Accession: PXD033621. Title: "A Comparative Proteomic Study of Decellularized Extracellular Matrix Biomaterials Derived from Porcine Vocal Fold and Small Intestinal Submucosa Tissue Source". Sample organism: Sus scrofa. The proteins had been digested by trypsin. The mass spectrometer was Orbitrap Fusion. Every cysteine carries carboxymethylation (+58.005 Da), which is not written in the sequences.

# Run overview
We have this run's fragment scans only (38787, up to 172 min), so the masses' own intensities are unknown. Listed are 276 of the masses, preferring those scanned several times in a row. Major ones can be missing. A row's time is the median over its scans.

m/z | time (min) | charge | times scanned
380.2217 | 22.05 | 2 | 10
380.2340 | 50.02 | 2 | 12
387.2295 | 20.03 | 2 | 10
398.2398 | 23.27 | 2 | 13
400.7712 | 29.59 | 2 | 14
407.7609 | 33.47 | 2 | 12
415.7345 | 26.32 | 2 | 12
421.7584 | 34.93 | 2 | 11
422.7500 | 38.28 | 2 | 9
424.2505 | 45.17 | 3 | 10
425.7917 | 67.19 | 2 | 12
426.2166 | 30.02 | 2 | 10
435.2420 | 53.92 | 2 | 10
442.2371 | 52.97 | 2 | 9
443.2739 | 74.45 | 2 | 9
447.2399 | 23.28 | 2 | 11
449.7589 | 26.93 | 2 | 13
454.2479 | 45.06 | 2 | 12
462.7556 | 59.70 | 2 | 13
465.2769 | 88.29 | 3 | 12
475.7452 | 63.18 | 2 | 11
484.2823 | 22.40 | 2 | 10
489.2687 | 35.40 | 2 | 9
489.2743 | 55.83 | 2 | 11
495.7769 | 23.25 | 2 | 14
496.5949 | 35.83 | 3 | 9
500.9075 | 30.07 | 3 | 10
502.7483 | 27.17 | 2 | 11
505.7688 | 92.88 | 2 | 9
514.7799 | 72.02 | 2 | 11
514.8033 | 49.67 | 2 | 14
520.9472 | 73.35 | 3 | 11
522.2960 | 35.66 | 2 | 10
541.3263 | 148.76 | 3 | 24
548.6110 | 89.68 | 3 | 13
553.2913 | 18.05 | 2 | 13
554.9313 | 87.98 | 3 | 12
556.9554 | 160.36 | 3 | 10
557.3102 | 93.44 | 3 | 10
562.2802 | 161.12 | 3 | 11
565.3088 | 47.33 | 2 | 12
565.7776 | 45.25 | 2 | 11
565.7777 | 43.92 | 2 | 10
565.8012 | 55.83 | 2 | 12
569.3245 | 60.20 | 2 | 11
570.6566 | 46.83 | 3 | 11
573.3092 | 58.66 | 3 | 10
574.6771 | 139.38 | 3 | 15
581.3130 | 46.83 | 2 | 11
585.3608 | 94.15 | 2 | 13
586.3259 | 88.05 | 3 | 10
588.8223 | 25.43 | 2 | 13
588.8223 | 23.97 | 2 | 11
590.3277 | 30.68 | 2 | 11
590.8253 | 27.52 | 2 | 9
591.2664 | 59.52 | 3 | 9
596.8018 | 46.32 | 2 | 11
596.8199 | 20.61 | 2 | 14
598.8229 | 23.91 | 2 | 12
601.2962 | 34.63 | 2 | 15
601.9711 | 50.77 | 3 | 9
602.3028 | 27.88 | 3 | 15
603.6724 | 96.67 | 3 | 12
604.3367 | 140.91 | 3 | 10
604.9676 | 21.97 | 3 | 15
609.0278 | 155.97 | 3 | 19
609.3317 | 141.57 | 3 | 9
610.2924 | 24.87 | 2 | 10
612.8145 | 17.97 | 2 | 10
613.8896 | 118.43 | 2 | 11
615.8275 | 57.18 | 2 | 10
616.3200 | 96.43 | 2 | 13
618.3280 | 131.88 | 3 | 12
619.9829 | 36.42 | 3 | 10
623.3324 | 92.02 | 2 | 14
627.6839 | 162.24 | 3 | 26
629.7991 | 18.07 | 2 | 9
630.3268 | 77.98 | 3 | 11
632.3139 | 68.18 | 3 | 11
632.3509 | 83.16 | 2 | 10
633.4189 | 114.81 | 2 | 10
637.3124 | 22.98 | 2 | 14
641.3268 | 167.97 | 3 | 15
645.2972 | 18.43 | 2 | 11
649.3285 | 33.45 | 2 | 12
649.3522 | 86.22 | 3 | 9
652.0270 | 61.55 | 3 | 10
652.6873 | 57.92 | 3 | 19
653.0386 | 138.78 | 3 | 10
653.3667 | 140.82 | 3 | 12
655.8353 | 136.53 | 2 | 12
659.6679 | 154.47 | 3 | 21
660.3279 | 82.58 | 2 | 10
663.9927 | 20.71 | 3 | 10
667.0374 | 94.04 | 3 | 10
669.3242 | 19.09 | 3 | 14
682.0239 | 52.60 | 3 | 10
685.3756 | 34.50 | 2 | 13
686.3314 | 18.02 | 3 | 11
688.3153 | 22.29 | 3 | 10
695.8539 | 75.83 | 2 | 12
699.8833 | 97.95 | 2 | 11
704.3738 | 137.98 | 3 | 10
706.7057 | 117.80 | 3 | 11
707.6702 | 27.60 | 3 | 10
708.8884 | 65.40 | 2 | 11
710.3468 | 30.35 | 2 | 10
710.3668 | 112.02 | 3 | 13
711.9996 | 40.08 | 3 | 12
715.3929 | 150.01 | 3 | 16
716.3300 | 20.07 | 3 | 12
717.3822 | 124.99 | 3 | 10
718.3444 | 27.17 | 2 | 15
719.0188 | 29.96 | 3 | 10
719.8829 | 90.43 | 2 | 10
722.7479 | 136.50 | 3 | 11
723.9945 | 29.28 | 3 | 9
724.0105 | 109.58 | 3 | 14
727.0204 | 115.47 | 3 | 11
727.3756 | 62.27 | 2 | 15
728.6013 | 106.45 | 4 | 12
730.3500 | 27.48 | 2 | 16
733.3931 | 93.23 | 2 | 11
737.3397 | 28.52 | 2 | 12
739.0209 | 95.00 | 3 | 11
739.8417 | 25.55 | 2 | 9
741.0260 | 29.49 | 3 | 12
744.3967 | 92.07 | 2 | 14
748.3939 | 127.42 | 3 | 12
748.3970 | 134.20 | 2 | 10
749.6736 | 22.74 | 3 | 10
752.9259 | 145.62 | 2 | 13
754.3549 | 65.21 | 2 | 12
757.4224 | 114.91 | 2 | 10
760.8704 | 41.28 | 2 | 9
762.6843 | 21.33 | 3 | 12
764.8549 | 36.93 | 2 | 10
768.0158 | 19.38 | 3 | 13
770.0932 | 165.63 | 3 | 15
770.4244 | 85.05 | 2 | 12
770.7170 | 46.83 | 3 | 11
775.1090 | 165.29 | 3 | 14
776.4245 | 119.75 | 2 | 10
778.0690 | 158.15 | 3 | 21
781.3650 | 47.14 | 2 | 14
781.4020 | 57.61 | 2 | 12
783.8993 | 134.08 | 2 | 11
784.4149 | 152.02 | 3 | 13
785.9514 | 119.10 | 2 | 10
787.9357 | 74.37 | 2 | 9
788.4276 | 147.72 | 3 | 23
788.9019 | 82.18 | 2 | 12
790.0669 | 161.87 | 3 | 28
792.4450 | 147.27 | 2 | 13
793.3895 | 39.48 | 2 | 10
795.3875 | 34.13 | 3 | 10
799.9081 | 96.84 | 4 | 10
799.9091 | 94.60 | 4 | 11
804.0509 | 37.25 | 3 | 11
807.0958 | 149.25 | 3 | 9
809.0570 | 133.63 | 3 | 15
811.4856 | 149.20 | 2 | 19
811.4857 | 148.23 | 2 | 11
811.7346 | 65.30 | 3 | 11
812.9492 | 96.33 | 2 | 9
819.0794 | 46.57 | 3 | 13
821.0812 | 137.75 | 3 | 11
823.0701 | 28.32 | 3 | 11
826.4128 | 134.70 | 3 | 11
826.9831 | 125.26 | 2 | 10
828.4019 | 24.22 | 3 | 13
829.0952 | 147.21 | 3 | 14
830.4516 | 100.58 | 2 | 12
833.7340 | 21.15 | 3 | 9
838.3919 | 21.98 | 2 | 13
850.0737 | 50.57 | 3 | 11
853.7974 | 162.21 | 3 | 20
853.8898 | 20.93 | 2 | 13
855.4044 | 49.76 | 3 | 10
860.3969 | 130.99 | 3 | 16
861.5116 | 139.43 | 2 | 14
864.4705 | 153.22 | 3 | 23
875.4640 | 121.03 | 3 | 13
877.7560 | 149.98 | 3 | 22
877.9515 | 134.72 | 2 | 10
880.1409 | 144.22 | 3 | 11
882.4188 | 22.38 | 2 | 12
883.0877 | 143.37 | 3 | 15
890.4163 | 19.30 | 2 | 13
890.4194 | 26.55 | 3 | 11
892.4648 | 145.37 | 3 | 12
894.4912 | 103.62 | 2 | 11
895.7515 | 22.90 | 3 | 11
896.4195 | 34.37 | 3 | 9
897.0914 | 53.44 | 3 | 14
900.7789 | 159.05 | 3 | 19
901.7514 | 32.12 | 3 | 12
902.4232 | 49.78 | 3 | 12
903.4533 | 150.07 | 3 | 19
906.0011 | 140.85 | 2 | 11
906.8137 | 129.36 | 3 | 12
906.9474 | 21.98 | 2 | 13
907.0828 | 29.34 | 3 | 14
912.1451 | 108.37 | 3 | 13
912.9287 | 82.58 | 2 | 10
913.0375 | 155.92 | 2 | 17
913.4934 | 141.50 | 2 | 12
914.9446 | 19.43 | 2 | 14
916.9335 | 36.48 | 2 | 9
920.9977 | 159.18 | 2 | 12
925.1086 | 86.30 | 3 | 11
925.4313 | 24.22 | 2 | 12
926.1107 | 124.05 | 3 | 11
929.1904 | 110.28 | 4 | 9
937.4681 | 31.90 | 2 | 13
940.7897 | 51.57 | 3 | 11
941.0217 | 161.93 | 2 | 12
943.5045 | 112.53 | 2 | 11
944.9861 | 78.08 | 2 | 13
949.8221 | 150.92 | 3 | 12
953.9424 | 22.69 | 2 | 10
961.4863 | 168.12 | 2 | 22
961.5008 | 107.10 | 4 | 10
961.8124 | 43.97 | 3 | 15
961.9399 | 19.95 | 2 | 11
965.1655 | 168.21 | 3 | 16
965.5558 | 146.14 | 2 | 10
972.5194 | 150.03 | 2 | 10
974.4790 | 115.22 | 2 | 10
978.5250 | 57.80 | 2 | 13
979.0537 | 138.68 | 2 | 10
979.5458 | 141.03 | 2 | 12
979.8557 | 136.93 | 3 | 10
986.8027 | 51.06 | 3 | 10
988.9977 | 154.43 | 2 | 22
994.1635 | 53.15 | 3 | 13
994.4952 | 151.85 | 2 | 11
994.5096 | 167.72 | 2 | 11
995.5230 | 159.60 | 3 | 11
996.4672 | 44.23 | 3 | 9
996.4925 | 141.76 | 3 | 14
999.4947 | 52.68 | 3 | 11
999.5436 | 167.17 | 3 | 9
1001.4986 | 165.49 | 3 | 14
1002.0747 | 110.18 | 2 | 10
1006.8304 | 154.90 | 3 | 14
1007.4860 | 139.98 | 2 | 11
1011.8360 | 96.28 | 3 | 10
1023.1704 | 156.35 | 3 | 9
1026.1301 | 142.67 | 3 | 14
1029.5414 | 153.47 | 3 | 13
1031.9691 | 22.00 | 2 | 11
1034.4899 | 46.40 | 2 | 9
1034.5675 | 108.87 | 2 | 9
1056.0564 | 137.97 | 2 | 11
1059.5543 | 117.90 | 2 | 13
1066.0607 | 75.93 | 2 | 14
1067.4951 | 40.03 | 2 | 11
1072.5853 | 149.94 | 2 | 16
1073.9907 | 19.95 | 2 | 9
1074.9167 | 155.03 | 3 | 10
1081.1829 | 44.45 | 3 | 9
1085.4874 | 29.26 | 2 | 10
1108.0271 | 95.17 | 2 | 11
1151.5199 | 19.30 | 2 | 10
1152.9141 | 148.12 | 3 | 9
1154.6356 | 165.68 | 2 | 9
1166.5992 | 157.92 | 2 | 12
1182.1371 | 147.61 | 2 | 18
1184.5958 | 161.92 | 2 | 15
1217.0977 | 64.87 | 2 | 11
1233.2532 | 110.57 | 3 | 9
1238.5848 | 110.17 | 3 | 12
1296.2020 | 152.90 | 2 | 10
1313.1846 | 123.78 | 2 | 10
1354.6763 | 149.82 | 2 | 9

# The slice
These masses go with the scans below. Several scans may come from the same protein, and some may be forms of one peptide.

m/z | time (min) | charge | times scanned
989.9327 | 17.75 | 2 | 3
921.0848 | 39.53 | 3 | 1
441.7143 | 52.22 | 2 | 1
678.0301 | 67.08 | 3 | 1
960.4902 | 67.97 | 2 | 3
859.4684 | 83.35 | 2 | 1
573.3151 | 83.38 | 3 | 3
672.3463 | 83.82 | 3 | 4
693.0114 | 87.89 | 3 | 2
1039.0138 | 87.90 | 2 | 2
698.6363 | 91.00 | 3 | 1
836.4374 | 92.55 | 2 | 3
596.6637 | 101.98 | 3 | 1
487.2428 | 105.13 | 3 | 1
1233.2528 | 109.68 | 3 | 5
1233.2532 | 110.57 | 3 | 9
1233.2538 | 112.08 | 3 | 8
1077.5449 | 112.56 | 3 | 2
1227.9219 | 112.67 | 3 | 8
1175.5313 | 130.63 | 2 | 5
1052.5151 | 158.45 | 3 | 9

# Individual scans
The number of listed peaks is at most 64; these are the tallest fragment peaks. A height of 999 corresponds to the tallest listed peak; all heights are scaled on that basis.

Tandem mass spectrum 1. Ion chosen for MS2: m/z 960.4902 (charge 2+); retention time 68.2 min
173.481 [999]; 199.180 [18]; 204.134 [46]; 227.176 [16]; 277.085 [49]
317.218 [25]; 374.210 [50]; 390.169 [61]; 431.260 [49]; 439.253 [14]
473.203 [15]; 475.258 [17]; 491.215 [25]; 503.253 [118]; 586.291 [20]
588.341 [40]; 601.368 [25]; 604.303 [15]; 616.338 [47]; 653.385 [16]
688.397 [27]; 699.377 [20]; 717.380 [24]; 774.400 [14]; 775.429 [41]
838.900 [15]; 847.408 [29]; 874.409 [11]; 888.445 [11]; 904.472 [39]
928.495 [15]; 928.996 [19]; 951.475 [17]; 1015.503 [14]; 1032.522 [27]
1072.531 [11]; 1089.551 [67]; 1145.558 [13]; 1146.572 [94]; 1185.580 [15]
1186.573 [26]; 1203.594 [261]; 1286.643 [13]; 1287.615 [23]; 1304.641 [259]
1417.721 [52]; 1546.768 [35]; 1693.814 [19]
Candidates:
* LIM(+15.99)ELTGGGQESSGLNLGK | 99%
Fragment annotation:
- 199.18: a2
- 204.13: y2
- 227.18: b2
- 277.09: internal M(+15.99)E
- 317.22: y3
- 374.21: b3
- 390.17: internal IM(+15.99)E
- 431.26: y4
- 439.25: b4-CH4SO
- 475.26: a4
- 491.22: internal M(+15.99)ELT
- 503.25: b4
- 588.34: a5
- 601.37: y6
- 616.34: b5
- 653.39: b6-CH4SO
- 688.40: y7
- 699.38: b6-H2O
- 717.38: b6
- 774.40: b7
- 775.43: y8
- 847.41: y17++
- 888.45: b9
- 904.47: y9
- 928.50: parent-CH4SO++
- 929.00: parent-CH4SO++ isotope
- 951.48: parent-H2O++
- 1015.50: y10-NH3
- 1032.52: y10
- 1072.53: y11-NH3
- 1089.55: y11
- 1145.56: b11
- 1146.57: y12
- 1185.58: y13-H2O
- 1186.57: y13-NH3
- 1203.59: y13
- 1286.64: y14-H2O
- 1287.62: y14-NH3
- 1304.64: y14
- 1417.72: y15
- 1546.77: y16
- 1693.81: y17

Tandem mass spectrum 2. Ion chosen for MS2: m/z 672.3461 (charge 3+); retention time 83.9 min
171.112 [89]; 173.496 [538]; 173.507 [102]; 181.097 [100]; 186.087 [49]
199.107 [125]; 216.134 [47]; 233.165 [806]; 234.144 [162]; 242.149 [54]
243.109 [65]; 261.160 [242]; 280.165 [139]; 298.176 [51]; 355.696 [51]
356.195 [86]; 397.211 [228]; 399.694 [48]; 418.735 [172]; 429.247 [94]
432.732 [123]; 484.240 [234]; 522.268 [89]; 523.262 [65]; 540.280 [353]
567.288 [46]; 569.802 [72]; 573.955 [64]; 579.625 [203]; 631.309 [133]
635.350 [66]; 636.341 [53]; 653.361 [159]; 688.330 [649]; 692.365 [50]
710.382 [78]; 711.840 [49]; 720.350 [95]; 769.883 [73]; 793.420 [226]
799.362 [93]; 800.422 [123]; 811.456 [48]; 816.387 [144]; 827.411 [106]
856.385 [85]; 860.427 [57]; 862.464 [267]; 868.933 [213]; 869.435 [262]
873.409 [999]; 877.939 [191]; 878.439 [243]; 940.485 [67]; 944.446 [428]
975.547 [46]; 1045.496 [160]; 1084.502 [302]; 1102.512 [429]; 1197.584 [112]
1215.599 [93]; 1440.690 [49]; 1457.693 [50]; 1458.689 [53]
Candidates:
* FLPTVGGQLGTAGQGFSYSK | 99%
Fragment annotation:
- 171.11: internal LG
- 186.09: internal GQ
- 199.11: y3++
- 216.13: y2-H2O
- 233.17: a2
- 234.14: y2
- 242.15: internal QL
- 243.11: internal GGQ
- 261.16: b2
- 280.17: internal PTV-H2O
- 298.18: internal PTV
- 356.20: internal GGQL
- 397.21: y3
- 399.69: y7-H2O++
- 484.24: y4
- 540.28: internal PTVGGQ
- 631.31: y5
- 688.33: y6
- 720.35: y15-H2O++
- 769.88: y16-H2O++
- 799.36: y7-NH3
- 800.42: b8
- 816.39: y7
- 856.39: y8-NH3
- 868.93: y18-H2O++
- 869.44: y18-H2O++ isotope
- 873.41: y8
- 877.94: y18++
- 878.44: y18++ isotope
- 944.45: y9
- 1045.50: y10
- 1084.50: y11-H2O
- 1102.51: y11
- 1197.58: y12-H2O
- 1215.60: y12
- 1457.69: y15
- 1458.69: y15 isotope

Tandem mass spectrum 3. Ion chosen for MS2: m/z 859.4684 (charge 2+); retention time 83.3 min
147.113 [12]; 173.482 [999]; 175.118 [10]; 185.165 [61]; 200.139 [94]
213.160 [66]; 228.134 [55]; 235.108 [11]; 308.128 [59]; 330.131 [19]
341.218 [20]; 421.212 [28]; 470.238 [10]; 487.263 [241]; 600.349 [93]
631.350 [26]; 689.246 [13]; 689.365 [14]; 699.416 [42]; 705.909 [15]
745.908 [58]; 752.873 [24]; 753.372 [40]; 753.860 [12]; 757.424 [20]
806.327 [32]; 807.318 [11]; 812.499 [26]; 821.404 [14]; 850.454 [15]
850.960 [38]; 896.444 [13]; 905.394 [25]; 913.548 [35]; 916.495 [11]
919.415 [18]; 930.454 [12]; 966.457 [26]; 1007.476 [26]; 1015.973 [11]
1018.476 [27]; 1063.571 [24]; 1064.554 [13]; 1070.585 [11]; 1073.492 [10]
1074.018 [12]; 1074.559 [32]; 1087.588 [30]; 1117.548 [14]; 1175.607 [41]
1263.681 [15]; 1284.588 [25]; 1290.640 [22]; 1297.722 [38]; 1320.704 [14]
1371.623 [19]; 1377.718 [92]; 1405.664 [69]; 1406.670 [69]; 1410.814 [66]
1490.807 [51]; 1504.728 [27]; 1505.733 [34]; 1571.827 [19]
Candidates:
* NILGGTVFREPIICK | 99%
Fragment annotation:
- 147.11: y1
- 200.14: a2
- 228.13: b2
- 308.13: y2
- 341.22: b3
- 421.21: y3
- 631.35: y5
- 689.37: y12++
- 705.91: b13++
- 745.91: y13++
- 850.45: parent-H2O++
- 850.96: parent-NH3++
- 916.50: y7
- 1063.57: y8
- 1087.59: b10
- 1263.68: y10
- 1297.72: b12
- 1320.70: y11
- 1377.72: y12
- 1410.81: b13
- 1490.81: y13
- 1571.83: b14

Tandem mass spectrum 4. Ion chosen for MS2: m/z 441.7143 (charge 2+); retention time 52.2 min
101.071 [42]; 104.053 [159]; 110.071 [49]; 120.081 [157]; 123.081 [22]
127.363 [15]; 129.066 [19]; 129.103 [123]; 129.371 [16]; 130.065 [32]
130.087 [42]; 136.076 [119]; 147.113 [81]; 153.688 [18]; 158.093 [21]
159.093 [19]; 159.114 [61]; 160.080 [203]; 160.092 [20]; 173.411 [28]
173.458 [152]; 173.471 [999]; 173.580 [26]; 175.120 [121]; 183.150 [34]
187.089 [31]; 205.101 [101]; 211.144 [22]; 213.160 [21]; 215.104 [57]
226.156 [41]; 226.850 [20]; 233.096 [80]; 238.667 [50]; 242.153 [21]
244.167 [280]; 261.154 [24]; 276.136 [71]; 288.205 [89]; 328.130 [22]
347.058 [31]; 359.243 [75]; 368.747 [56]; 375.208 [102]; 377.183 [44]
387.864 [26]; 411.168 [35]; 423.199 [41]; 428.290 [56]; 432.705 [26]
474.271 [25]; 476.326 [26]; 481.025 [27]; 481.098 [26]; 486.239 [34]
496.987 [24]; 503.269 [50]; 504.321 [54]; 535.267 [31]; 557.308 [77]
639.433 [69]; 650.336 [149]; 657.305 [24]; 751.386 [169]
Candidates:
* MTFQMPK | 99%
Fragment annotation:
- 101.07: imm Q
- 104.05: imm M
- 120.08: imm F
- 129.10: y1-H2O
- 130.09: y1-NH3
- 147.11: y1
- 205.10: a2
- 226.16: y2-H2O
- 233.10: b2
- 244.17: y2
- 375.21: y3
- 377.18: internal TFQ
- 486.24: y4-NH3
- 503.27: y4
- 650.34: y5
- 751.39: y6

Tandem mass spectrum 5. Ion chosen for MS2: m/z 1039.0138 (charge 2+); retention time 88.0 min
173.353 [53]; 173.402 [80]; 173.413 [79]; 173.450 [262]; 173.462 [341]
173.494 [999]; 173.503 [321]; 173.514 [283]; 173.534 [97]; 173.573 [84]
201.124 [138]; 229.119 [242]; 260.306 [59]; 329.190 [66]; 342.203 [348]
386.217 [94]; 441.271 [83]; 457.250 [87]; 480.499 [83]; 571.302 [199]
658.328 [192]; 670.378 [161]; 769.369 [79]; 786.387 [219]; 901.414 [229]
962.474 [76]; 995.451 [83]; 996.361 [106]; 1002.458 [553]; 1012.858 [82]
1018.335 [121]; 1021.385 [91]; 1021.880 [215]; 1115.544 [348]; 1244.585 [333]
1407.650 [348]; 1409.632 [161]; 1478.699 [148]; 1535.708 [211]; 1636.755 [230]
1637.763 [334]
Candidates:
* DLLVTGAYEITDQSGGAGGPR | 99%
Fragment annotation:
- 201.12: a2
- 229.12: b2
- 329.19: y3
- 342.20: b3
- 386.22: y4
- 441.27: b4
- 457.25: y5
- 571.30: y7
- 658.33: y8
- 670.38: b7
- 786.39: y9
- 901.41: y10
- 962.47: b9
- 1002.46: y11
- 1115.54: y12
- 1244.59: y13
- 1407.65: y14
- 1478.70: y15
- 1535.71: y16
- 1636.76: y17
- 1637.76: y17 isotope

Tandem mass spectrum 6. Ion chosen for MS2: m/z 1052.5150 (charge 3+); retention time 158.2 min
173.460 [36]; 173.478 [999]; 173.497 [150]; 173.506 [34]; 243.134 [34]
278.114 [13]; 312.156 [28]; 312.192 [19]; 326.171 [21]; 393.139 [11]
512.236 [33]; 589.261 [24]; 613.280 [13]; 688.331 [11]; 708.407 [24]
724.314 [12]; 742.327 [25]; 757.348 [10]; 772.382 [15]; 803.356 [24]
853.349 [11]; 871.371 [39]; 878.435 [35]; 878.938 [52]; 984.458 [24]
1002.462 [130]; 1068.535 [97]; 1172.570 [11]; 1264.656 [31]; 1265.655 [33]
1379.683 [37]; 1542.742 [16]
Candidates:
* TPIPWLSSGEPVDYNVDIGIPLDGETEEL | 90%
Fragment annotation:
- 243.13: y2-H2O
- 312.16: internal PVD
- 312.19: b3
- 326.17: internal EPV
- 393.14: internal DYN
- 512.24: internal PLDGE
- 589.26: internal PVDYN
- 613.28: internal PLDGET
- 688.33: internal PVDYNV
- 708.41: b6
- 984.46: y9-H2O
- 1002.46: y9
- 1068.54: b10
- 1172.57: y11
- 1264.66: b12
- 1265.66: b12 isotope
- 1379.68: b13
- 1542.74: b14

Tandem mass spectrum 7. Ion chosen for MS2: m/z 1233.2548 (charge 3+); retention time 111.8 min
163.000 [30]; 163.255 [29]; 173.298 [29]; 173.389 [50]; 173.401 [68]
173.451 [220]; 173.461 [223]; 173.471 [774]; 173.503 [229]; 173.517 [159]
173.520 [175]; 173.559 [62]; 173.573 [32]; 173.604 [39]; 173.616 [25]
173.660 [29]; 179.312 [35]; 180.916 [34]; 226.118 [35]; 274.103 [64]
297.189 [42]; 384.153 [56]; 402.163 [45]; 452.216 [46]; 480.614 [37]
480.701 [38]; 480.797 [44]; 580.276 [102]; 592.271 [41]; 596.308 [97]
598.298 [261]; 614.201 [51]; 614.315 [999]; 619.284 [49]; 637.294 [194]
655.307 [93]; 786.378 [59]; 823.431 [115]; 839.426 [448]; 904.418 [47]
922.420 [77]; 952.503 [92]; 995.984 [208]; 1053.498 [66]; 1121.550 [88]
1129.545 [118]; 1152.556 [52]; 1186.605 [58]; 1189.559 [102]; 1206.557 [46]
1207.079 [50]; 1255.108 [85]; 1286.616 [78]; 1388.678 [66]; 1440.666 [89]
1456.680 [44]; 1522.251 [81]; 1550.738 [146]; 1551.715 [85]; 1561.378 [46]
Candidates:
* TGDAGPVGP(+15.99)PGP(+15.99)PGPP(+15.99)GPPGPPSGGFDFSFLPQP(+15.99)PQEK | 10%
* TGDAGPVGPP(+15.99)GP(+15.99)PGPPGP(+15.99)PGPPSGGFDFSFLPQP(+15.99)PQEK | 10%
* TGDAGPVGP(+15.99)PGPP(+15.99)GPPGP(+15.99)PGPPSGGFDFSFLPQP(+15.99)PQEK | 10%
* TGDAGPVGP(+15.99)PGP(+15.99)PGPPGPP(+15.99)GPPSGGFDFSFLPQP(+15.99)PQEK | 10%
The peaks do not settle the modification site.
Fragment annotation, taking the likeliest candidate:
- 226.12: internal PQ
- 274.10: b3
- 384.15: b5-H2O
- 402.16: b5
- 580.28: b7-H2O
- 596.31: y5-H2O
- 614.32: y5
- 637.29: b8-H2O
- 655.31: b8
- 839.43: y7
- 904.42: b11-H2O
- 922.42: b11
- 952.50: y8
- 995.98: y18++
- 1121.55: y21++
- 1186.61: y10
- 1189.56: b14
- 1206.56: y23++
- 1255.11: y24++
- 1286.62: b15
- 1388.68: y27++
- 1456.68: b17
- 1522.25: y30++
- 1550.74: y31++

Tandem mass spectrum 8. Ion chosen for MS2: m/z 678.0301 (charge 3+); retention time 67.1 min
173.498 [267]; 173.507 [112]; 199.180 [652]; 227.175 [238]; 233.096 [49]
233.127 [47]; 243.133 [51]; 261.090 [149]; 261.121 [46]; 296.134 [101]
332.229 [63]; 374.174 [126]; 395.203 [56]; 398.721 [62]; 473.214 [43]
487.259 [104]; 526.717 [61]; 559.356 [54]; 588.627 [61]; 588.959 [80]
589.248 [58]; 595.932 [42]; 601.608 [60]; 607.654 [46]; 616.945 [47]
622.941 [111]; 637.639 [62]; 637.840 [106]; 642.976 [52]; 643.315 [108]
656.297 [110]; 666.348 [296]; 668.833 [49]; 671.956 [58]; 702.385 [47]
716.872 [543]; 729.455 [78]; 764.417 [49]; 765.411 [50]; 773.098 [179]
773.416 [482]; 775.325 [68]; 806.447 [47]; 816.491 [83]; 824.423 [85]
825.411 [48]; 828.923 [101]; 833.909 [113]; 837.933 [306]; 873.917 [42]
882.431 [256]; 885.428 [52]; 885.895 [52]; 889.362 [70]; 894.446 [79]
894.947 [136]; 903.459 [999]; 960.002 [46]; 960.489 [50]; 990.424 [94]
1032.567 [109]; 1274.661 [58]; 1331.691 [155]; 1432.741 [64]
Candidates:
* LIMELTGGGQESSGLNLGKK | 99%
Fragment annotation:
- 199.18: a2
- 227.18: b2
- 233.10: internal ME-CO
- 243.13: internal EL
- 261.09: internal ME
- 332.23: y3
- 374.17: internal IME
- 487.26: b4
- 559.36: y5
- 637.84: y13++
- 666.35: y14++
- 716.87: y15++
- 729.46: y7
- 764.42: y16-H2O++
- 773.42: y16++
- 816.49: y8
- 828.92: y17-H2O++
- 837.93: y17++
- 894.45: y18-H2O++
- 894.95: y18-NH3++
- 903.46: y18++
- 960.00: y19++
- 1032.57: y10
- 1274.66: y13
- 1331.69: y14
- 1432.74: y15

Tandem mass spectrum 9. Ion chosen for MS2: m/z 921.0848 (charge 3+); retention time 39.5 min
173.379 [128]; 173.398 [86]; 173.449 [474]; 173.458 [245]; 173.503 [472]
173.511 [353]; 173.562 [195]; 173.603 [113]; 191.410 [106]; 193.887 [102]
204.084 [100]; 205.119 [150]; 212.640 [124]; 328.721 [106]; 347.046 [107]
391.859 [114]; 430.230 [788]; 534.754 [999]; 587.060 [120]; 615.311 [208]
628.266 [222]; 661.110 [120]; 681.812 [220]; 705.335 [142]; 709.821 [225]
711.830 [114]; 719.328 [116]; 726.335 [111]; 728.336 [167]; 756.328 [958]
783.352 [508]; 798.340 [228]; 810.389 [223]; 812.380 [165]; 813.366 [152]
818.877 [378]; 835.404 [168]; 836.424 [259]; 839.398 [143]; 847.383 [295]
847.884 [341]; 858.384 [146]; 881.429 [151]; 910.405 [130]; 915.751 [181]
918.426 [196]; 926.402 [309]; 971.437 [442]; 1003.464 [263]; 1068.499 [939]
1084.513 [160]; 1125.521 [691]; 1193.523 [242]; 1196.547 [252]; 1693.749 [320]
Candidates: unassigned

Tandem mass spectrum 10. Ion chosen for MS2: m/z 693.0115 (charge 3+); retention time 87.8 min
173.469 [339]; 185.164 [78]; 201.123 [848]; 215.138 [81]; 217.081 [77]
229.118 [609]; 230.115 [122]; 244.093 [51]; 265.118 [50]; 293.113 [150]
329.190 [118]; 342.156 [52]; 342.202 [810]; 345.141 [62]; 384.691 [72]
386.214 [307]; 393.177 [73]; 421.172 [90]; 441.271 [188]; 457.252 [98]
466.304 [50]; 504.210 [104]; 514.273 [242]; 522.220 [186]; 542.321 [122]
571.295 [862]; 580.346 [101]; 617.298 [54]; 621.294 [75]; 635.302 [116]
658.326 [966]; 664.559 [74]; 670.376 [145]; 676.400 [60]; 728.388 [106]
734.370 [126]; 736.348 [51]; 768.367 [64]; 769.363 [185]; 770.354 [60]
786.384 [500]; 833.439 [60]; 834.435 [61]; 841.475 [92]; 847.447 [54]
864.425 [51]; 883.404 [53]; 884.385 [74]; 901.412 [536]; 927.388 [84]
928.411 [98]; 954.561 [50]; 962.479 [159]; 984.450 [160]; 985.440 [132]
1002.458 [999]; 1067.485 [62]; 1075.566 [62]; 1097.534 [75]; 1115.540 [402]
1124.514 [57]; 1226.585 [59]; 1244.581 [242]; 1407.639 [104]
The same neutral mass as scan 5, in a different charge state and at about the same time. Shared peaks include scan 5's y7, y8, y9, y10, y11, y12, y13 and y14.
Candidates:
* DLLVTGAYEITDQSGGAGGPR | 99%
Fragment annotation:
- 201.12: a2
- 215.14: internal IT
- 217.08: internal TD
- 229.12: b2
- 230.12: internal TGA
- 244.09: internal DQ
- 265.12: internal YE-CO
- 293.11: internal YE
- 329.19: y3
- 342.20: b3
- 345.14: internal TDQ
- 384.69: y9-H2O++
- 386.21: y4
- 393.18: internal TGAY
- 421.17: internal GAYE
- 441.27: b4
- 457.25: y5
- 514.27: y6
- 542.32: b5
- 571.30: y7
- 658.33: y8
- 670.38: b7
- 769.36: y9-NH3
- 786.38: y9
- 833.44: b8
- 834.44: b8 isotope
- 883.40: y10-H2O
- 884.39: y10-NH3
- 901.41: y10
- 962.48: b9
- 984.45: y11-H2O
- 985.44: y11-NH3
- 1002.46: y11
- 1075.57: b10
- 1097.53: y12-H2O
- 1115.54: y12
- 1226.59: y13-H2O
- 1244.58: y13
- 1407.64: y14

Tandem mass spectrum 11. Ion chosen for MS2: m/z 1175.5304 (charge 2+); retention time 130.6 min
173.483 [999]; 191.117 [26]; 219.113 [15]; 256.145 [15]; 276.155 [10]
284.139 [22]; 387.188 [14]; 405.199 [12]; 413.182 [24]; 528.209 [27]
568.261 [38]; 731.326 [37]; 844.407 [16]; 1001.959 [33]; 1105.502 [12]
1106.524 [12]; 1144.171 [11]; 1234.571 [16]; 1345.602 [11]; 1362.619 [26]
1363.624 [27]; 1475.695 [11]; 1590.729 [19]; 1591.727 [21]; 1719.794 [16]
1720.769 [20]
Candidates:
* AFEPWEDIQENFLYYEEK | 99%
Fragment annotation:
- 191.12: a2
- 219.11: b2
- 276.16: y2
- 387.19: y3-H2O
- 405.20: y3
- 413.18: internal EPW
- 528.21: internal PWED
- 568.26: y4
- 731.33: y5
- 844.41: y6
- 1001.96: y15++
- 1234.57: y9
- 1345.60: y10-NH3
- 1362.62: y10
- 1363.62: y10 isotope
- 1475.70: y11
- 1590.73: y12
- 1591.73: y12 isotope
- 1719.79: y13

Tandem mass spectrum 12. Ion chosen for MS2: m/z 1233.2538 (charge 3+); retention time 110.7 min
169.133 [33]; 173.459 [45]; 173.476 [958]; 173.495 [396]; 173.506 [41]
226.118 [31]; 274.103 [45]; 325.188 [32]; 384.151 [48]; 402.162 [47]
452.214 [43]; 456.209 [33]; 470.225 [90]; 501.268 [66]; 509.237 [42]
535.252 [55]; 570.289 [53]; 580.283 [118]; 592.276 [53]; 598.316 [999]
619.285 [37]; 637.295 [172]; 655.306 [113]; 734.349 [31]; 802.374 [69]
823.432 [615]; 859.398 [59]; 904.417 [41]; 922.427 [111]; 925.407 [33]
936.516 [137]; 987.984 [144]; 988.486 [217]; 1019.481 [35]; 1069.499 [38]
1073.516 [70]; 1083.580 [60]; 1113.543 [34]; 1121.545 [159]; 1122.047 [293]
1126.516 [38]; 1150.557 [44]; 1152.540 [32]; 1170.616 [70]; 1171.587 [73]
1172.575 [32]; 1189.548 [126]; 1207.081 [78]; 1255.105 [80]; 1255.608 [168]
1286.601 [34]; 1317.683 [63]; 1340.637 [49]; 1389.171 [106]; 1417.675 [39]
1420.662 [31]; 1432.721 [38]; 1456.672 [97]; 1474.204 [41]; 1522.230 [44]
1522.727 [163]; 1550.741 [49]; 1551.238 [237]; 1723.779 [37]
Candidates:
* TGDAGPVGPP(+15.99)GPP(+15.99)GPP(+15.99)GPP(+15.99)GPPSGGFDFSFLPQPPQEK | 40%
Fragment annotation:
- 226.12: internal PQ
- 274.10: b3
- 325.19: internal AGPV
- 384.15: b5-H2O
- 402.16: b5
- 452.21: internal PPQE
- 501.27: y4
- 509.24: internal P(+15.99)GPPSG
- 535.25: internal PP(+15.99)GPP(+15.99)G
- 598.32: y5
- 637.30: b8-H2O
- 655.31: b8
- 734.35: b9-H2O
- 823.43: y7
- 904.42: b11-H2O
- 922.43: b11
- 936.52: y8
- 987.98: y18++
- 988.49: y18++ isotope
- 1019.48: b12
- 1083.58: y9
- 1121.55: y21++
- 1122.05: y21++ isotope
- 1170.62: y10
- 1189.55: b14
- 1255.11: y24++
- 1255.61: y24++ isotope
- 1286.60: b15
- 1317.68: y11
- 1432.72: y12
- 1456.67: b17
- 1522.23: y30++
- 1550.74: y31++
- 1723.78: b20

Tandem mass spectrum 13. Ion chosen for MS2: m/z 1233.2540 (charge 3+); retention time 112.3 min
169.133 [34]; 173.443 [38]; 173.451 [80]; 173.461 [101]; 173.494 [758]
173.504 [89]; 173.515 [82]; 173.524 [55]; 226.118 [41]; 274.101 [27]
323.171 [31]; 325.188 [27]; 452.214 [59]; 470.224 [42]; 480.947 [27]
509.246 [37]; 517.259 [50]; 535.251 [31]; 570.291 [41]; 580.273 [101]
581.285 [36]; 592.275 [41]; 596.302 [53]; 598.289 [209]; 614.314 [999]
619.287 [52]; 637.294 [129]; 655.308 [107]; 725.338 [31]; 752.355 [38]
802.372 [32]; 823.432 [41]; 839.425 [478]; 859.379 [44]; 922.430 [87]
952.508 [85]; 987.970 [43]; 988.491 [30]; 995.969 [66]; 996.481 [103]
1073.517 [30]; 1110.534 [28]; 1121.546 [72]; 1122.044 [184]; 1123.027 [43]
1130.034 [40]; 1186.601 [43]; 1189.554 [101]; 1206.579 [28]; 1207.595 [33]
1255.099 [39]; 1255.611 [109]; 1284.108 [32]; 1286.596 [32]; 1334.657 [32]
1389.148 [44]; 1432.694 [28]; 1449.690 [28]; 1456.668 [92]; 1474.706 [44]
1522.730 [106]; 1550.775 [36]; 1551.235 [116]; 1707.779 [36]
Candidates:
* TGDAGPVGPP(+15.99)GPP(+15.99)GPP(+15.99)GPPGPPSGGFDFSFLPQPP(+15.99)QEK | 35%
Fragment annotation:
- 226.12: internal PQ
- 274.10: b3
- 323.17: internal PQP
- 325.19: internal AGPV
- 517.26: y4
- 535.25: internal PP(+15.99)GPP(+15.99)G
- 570.29: a7
- 580.27: b7-H2O
- 596.30: y5-H2O
- 598.29: b7
- 614.31: y5
- 637.29: b8-H2O
- 655.31: b8
- 725.34: y6-NH3
- 752.36: b9
- 839.43: y7
- 922.43: b11
- 952.51: y8
- 995.97: y18++
- 1121.55: y21++
- 1122.04: y21++ isotope
- 1186.60: y10
- 1189.55: b14
- 1206.58: y23++
- 1255.10: y24++
- 1255.61: y24++ isotope
- 1286.60: b15
- 1456.67: b17
- 1707.78: b20

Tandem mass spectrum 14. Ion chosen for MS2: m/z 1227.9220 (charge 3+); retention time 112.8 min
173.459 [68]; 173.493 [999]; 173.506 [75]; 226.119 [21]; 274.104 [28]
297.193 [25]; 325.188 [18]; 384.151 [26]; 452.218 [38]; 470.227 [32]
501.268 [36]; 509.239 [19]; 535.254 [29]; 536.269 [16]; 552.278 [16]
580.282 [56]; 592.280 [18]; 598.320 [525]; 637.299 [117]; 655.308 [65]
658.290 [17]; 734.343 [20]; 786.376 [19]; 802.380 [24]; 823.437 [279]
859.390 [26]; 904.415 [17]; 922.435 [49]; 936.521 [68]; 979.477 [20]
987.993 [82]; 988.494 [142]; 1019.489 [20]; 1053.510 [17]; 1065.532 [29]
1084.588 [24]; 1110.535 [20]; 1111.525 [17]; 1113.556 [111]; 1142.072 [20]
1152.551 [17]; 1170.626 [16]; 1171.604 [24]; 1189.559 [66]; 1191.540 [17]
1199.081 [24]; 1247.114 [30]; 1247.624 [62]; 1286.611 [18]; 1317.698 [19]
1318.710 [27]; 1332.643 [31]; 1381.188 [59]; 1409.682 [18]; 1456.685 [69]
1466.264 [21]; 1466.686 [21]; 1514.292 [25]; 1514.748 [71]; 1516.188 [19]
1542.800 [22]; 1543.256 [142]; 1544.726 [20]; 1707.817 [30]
Candidates:
* TGDAGPVGPP(+15.99)GPP(+15.99)GPP(+15.99)GPPGPPSGGFDFSFLPQPPQEK | 40%
Fragment annotation:
- 226.12: internal PQ
- 274.10: b3
- 325.19: internal AGPV
- 384.15: b5-H2O
- 452.22: internal PPQE
- 501.27: y4
- 535.25: internal PP(+15.99)GPP(+15.99)G
- 580.28: b7-H2O
- 598.32: y5
- 637.30: b8-H2O
- 655.31: b8
- 823.44: y7
- 904.42: b11-H2O
- 922.44: b11
- 936.52: y8
- 979.48: y18-NH3++
- 987.99: y18++
- 988.49: y18++ isotope
- 1019.49: b12
- 1113.56: y21++
- 1142.07: y22++
- 1170.63: y10
- 1189.56: b14
- 1247.11: y24++
- 1247.62: y24++ isotope
- 1286.61: b15
- 1317.70: y11
- 1318.71: y11 isotope
- 1456.69: b17
- 1707.82: b20

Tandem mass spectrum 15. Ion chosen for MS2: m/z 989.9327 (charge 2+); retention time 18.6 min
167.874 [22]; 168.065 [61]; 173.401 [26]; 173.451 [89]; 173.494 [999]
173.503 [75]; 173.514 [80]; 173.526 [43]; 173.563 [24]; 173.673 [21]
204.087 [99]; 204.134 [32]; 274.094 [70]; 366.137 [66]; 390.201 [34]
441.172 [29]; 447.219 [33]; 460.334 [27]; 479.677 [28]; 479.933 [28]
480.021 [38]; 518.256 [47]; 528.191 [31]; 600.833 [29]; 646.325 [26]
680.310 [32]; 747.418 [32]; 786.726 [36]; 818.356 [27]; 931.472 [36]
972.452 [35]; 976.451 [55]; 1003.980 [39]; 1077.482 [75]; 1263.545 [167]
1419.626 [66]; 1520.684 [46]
Candidates:
* GGDAGTTGVGETGTGDQAGGEGK | 99%
Fragment annotation:
- 204.13: y2
- 390.20: y4
- 441.17: b6-H2O
- 447.22: y5
- 518.26: y6
- 646.33: y7
- 818.36: y9
- 1077.48: y12
- 1263.55: y14
- 1419.63: y16
- 1520.68: y17

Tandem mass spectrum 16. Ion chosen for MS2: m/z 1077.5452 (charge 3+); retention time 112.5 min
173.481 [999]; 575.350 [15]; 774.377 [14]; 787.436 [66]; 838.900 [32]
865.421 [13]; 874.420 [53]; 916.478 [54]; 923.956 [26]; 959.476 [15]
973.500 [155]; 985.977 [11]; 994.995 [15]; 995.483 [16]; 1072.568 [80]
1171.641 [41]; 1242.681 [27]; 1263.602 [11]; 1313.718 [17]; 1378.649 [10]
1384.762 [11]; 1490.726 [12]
Candidates:
* ILTVEDHYYEGGLGEAVAAAVVGEPDVTVTR | 90%
Fragment annotation:
- 575.35: y5
- 774.38: b14++
- 787.44: y7
- 838.90: b15++
- 865.42: b16-H2O++
- 874.42: b16++
- 916.48: y8
- 923.96: b17++
- 959.48: b18++
- 973.50: y9
- 985.98: b19-H2O++
- 995.00: b19++
- 1072.57: y10
- 1171.64: y11
- 1242.68: y12
- 1263.60: b10
- 1313.72: y13
- 1384.76: y14
- 1490.73: b13

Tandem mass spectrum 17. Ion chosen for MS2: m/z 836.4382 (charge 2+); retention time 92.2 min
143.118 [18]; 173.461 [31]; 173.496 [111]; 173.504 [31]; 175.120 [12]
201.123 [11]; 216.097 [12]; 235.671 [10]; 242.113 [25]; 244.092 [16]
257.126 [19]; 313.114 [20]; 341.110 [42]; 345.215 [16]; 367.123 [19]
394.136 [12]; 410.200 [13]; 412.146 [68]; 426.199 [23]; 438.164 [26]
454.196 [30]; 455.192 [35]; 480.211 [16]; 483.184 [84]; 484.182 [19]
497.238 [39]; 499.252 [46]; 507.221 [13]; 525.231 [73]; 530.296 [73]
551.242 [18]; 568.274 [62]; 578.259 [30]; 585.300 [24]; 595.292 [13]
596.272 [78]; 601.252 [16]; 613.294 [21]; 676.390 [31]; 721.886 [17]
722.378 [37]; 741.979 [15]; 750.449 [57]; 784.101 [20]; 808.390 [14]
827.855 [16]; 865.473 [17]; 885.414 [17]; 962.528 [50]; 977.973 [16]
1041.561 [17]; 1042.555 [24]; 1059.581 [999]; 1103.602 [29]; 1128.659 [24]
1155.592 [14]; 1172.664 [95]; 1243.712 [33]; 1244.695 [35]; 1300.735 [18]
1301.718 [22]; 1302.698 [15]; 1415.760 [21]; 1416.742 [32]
Candidates: no confident match

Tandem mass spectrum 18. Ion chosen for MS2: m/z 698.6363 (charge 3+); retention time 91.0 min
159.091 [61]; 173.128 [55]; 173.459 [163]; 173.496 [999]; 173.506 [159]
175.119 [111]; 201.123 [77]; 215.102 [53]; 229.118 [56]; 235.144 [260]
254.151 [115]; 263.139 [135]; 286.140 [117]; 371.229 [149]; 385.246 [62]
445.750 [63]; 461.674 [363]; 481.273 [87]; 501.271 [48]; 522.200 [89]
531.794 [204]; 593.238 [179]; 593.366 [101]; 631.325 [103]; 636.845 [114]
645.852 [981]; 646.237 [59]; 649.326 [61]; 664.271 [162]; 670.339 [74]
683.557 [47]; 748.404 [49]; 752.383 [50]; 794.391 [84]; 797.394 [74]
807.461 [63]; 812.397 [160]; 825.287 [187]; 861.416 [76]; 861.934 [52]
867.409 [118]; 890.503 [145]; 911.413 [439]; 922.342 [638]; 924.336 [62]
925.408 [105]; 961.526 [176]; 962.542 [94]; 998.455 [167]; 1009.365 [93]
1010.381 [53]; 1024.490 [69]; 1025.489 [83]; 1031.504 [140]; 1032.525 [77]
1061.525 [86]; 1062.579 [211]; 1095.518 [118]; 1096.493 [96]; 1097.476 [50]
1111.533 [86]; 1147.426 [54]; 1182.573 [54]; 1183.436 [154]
Candidates:
* YVVTWYVSSSPCAACADR | 99%
Fragment annotation:
- 159.09: imm W
- 175.12: y1
- 235.14: a2
- 263.14: b2
- 461.67: y8++
- 522.20: y4
- 593.24: y5
- 631.33: b5-H2O
- 664.27: y6
- 794.39: b6-H2O
- 812.40: b6
- 825.29: y7
- 922.34: y8
- 1009.37: y9
- 1183.44: y11

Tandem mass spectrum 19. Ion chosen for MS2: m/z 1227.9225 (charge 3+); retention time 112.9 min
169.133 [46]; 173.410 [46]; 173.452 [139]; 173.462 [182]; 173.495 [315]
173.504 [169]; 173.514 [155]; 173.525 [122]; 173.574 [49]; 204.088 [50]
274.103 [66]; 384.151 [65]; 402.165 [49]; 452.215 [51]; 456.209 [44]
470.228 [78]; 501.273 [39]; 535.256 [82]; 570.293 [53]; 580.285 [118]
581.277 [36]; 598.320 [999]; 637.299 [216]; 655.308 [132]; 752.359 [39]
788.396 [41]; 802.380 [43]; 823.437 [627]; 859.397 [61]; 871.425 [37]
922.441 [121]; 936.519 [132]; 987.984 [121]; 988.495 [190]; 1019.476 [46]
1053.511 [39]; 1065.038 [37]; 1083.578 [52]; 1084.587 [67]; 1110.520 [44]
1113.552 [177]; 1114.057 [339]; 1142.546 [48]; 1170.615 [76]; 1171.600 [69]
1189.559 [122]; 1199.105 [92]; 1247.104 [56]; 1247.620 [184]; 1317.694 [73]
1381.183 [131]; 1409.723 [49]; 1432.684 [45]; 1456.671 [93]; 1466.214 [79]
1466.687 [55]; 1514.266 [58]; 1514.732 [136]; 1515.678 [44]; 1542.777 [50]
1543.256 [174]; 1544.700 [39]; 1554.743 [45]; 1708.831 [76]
Candidates:
* TGDAGPVGPP(+15.99)GPP(+15.99)GPP(+15.99)GPPGPPSGGFDFSFLPQPPQEK | 35%
Fragment annotation:
- 274.10: b3
- 384.15: b5-H2O
- 402.17: b5
- 452.22: internal PPQE
- 501.27: y4
- 535.26: internal PP(+15.99)GPP(+15.99)G
- 598.32: y5
- 637.30: b8-H2O
- 655.31: b8
- 752.36: b9
- 823.44: y7
- 922.44: b11
- 936.52: y8
- 987.98: y18++
- 1019.48: b12
- 1065.04: y20++
- 1083.58: y9
- 1084.59: y9 isotope
- 1113.55: y21++
- 1114.06: y21++ isotope
- 1170.62: y10
- 1189.56: b14
- 1247.10: y24++
- 1317.69: y11
- 1432.68: y12
- 1456.67: b17

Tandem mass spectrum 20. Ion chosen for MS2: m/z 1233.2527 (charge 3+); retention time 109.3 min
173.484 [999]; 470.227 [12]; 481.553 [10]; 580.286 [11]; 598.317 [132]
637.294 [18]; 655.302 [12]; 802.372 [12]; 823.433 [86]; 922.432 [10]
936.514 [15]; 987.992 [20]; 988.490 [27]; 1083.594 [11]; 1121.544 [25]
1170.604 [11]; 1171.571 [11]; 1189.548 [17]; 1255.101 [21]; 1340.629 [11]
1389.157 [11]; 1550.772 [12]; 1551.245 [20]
Candidates:
* TGDAGPVGPP(+15.99)GP(+15.99)PGP(+15.99)PGPP(+15.99)GPPSGGFDFSFLPQPPQEK | 10%
* TGDAGPVGP(+15.99)PGPP(+15.99)GP(+15.99)PGPP(+15.99)GPPSGGFDFSFLPQPPQEK | 10%
* TGDAGPVGP(+15.99)PGP(+15.99)PGPP(+15.99)GPP(+15.99)GPPSGGFDFSFLPQPPQEK | 10%
The peaks do not settle the modification site.
Fragment annotation, taking the likeliest candidate:
- 598.32: y5
- 637.29: b8-H2O
- 655.30: b8
- 823.43: y7
- 922.43: b11
- 936.51: y8
- 987.99: y18++
- 988.49: y18++ isotope
- 1083.59: y9
- 1121.54: y21++
- 1170.60: y10
- 1189.55: b14
- 1255.10: y24++

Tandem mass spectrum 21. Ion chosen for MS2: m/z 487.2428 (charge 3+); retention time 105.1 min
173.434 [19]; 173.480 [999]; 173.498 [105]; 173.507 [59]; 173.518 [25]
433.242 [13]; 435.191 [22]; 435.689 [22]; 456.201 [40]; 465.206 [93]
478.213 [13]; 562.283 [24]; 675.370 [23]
Candidates:
* TFLCYVIEAQSK | 90%
Fragment annotation:
- 433.24: y4
- 562.28: y5
- 675.37: y6

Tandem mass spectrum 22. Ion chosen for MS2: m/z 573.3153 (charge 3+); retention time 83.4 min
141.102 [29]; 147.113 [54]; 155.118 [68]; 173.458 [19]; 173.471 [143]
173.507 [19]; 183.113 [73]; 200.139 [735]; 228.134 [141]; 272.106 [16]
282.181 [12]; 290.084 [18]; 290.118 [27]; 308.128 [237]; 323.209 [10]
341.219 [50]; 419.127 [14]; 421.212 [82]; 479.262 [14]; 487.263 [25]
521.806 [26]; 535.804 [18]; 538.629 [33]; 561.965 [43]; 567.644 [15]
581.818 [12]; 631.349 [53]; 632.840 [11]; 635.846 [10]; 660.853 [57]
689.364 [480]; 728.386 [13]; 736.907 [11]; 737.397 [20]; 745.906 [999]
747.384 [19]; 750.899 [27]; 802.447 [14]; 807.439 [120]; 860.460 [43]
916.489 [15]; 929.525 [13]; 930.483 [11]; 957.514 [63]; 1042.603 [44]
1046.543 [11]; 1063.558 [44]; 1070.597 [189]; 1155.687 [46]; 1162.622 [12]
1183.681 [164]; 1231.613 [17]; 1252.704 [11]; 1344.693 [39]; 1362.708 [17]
Same neutral mass as scan 3, at another charge and at about the same time. Shared peaks include that scan's y1, y2, y3, y5, y7, y8, y12++ and y13++.
Candidates:
* NILGGTVFREPIICK | 99%
Fragment annotation:
- 147.11: y1
- 200.14: a2
- 228.13: b2
- 290.12: y2-H2O
- 308.13: y2
- 323.21: b3-H2O
- 341.22: b3
- 421.21: y3
- 567.64: parent-NH3+++
- 581.82: y9++
- 631.35: y5
- 660.85: y11++
- 689.36: y12++
- 736.91: y13-H2O++
- 737.40: y13-NH3++
- 745.91: y13++
- 802.45: b8
- 916.49: y7
- 1046.54: y8-NH3
- 1063.56: y8
- 1162.62: y9

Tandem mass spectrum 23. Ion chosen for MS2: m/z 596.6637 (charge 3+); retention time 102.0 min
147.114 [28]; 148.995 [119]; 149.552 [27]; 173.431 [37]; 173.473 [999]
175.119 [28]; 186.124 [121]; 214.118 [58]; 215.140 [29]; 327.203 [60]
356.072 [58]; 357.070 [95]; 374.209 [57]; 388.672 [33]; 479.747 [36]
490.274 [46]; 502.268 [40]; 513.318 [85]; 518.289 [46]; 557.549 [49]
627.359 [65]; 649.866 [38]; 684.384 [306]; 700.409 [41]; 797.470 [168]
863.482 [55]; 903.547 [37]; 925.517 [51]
Candidates:
* NVLYPLYQLGNPQLR | 99%
Fragment annotation:
- 175.12: y1
- 186.12: a2
- 214.12: b2
- 327.20: b3
- 374.21: internal LYP
- 490.27: b4
- 502.27: internal PLYQ
- 513.32: y4
- 627.36: y5
- 649.87: y11++
- 684.38: y6
- 700.41: b6
- 797.47: y7
- 863.48: b7
- 925.52: y8

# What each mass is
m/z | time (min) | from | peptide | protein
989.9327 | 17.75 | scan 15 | GGDAGTTGVGETGTGDQAGGEGK | MYOZ1
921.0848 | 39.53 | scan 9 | unlabelled | -
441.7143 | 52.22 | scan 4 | MTFQMPK | MYOZ1
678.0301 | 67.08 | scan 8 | LIMELTGGGQESSGLNLGKK | MYOZ1
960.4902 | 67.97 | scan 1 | LIM(+15.99)ELTGGGQESSGLNLGK | MYOZ1
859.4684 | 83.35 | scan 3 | NILGGTVFREPIICK | IDH2
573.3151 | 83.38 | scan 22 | NILGGTVFREPIICK | IDH2
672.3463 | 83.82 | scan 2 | FLPTVGGQLGTAGQGFSYSK | MYOZ1
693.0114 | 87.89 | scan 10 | DLLVTGAYEITDQSGGAGGPR | GOLD domain-containing protein (A0A8D1F049)
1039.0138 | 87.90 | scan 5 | DLLVTGAYEITDQSGGAGGPR | GOLD domain-containing protein (A0A8D1F049)
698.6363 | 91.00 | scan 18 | YVVTWYVSSSPCAACADR | APOBEC2
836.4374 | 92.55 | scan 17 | unlabelled | -
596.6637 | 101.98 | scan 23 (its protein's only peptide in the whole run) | NVLYPLYQLGNPQLR | MRPL23 (rests on one peptide)
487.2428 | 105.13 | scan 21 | TFLCYVIEAQSK | APOBEC2
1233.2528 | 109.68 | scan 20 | TGDAGPVGPP(+15.99)GP(+15.99)PGP(+15.99)PGPP(+15.99)GPPSGGFDFSFLPQPPQEK (only a guess) | COL1A1, if the peptide is right
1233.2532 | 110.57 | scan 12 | TGDAGPVGPP(+15.99)GPP(+15.99)GPP(+15.99)GPP(+15.99)GPPSGGFDFSFLPQPPQEK (only a guess) | COL1A1, if the peptide is right
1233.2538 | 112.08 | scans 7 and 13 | TGDAGPVGPP(+15.99)GPP(+15.99)GPP(+15.99)GPPGPPSGGFDFSFLPQPP(+15.99)QEK (only a guess) | COL1A1, if the peptide is right
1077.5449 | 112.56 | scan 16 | ILTVEDHYYEGGLGEAVAAAVVGEPDVTVTR | TKT
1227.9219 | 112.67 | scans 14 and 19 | TGDAGPVGPP(+15.99)GPP(+15.99)GPP(+15.99)GPPGPPSGGFDFSFLPQPPQEK (only a guess) | COL1A1, if the peptide is right
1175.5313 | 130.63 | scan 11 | AFEPWEDIQENFLYYEEK | APOBEC2
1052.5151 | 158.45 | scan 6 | TPIPWLSSGEPVDYNVDIGIPLDGETEEL | MYOZ1

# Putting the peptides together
- Scans 1, 2, 4, 6, 8 and 15: 6 peptides of Myozenin-1 (MYOZ1, Q4PS85). These scans cover residues 18-37, 90-109, 153-175, 237-243 and 270-298 of its 298 residues.
- Scans 11, 18 and 21: 3 peptides of mRNA(cytosine(6666)) deaminase (APOBEC2, A0A8D0XF77). These scans cover residues 68-79, 117-134 and 201-218 of its 224 residues.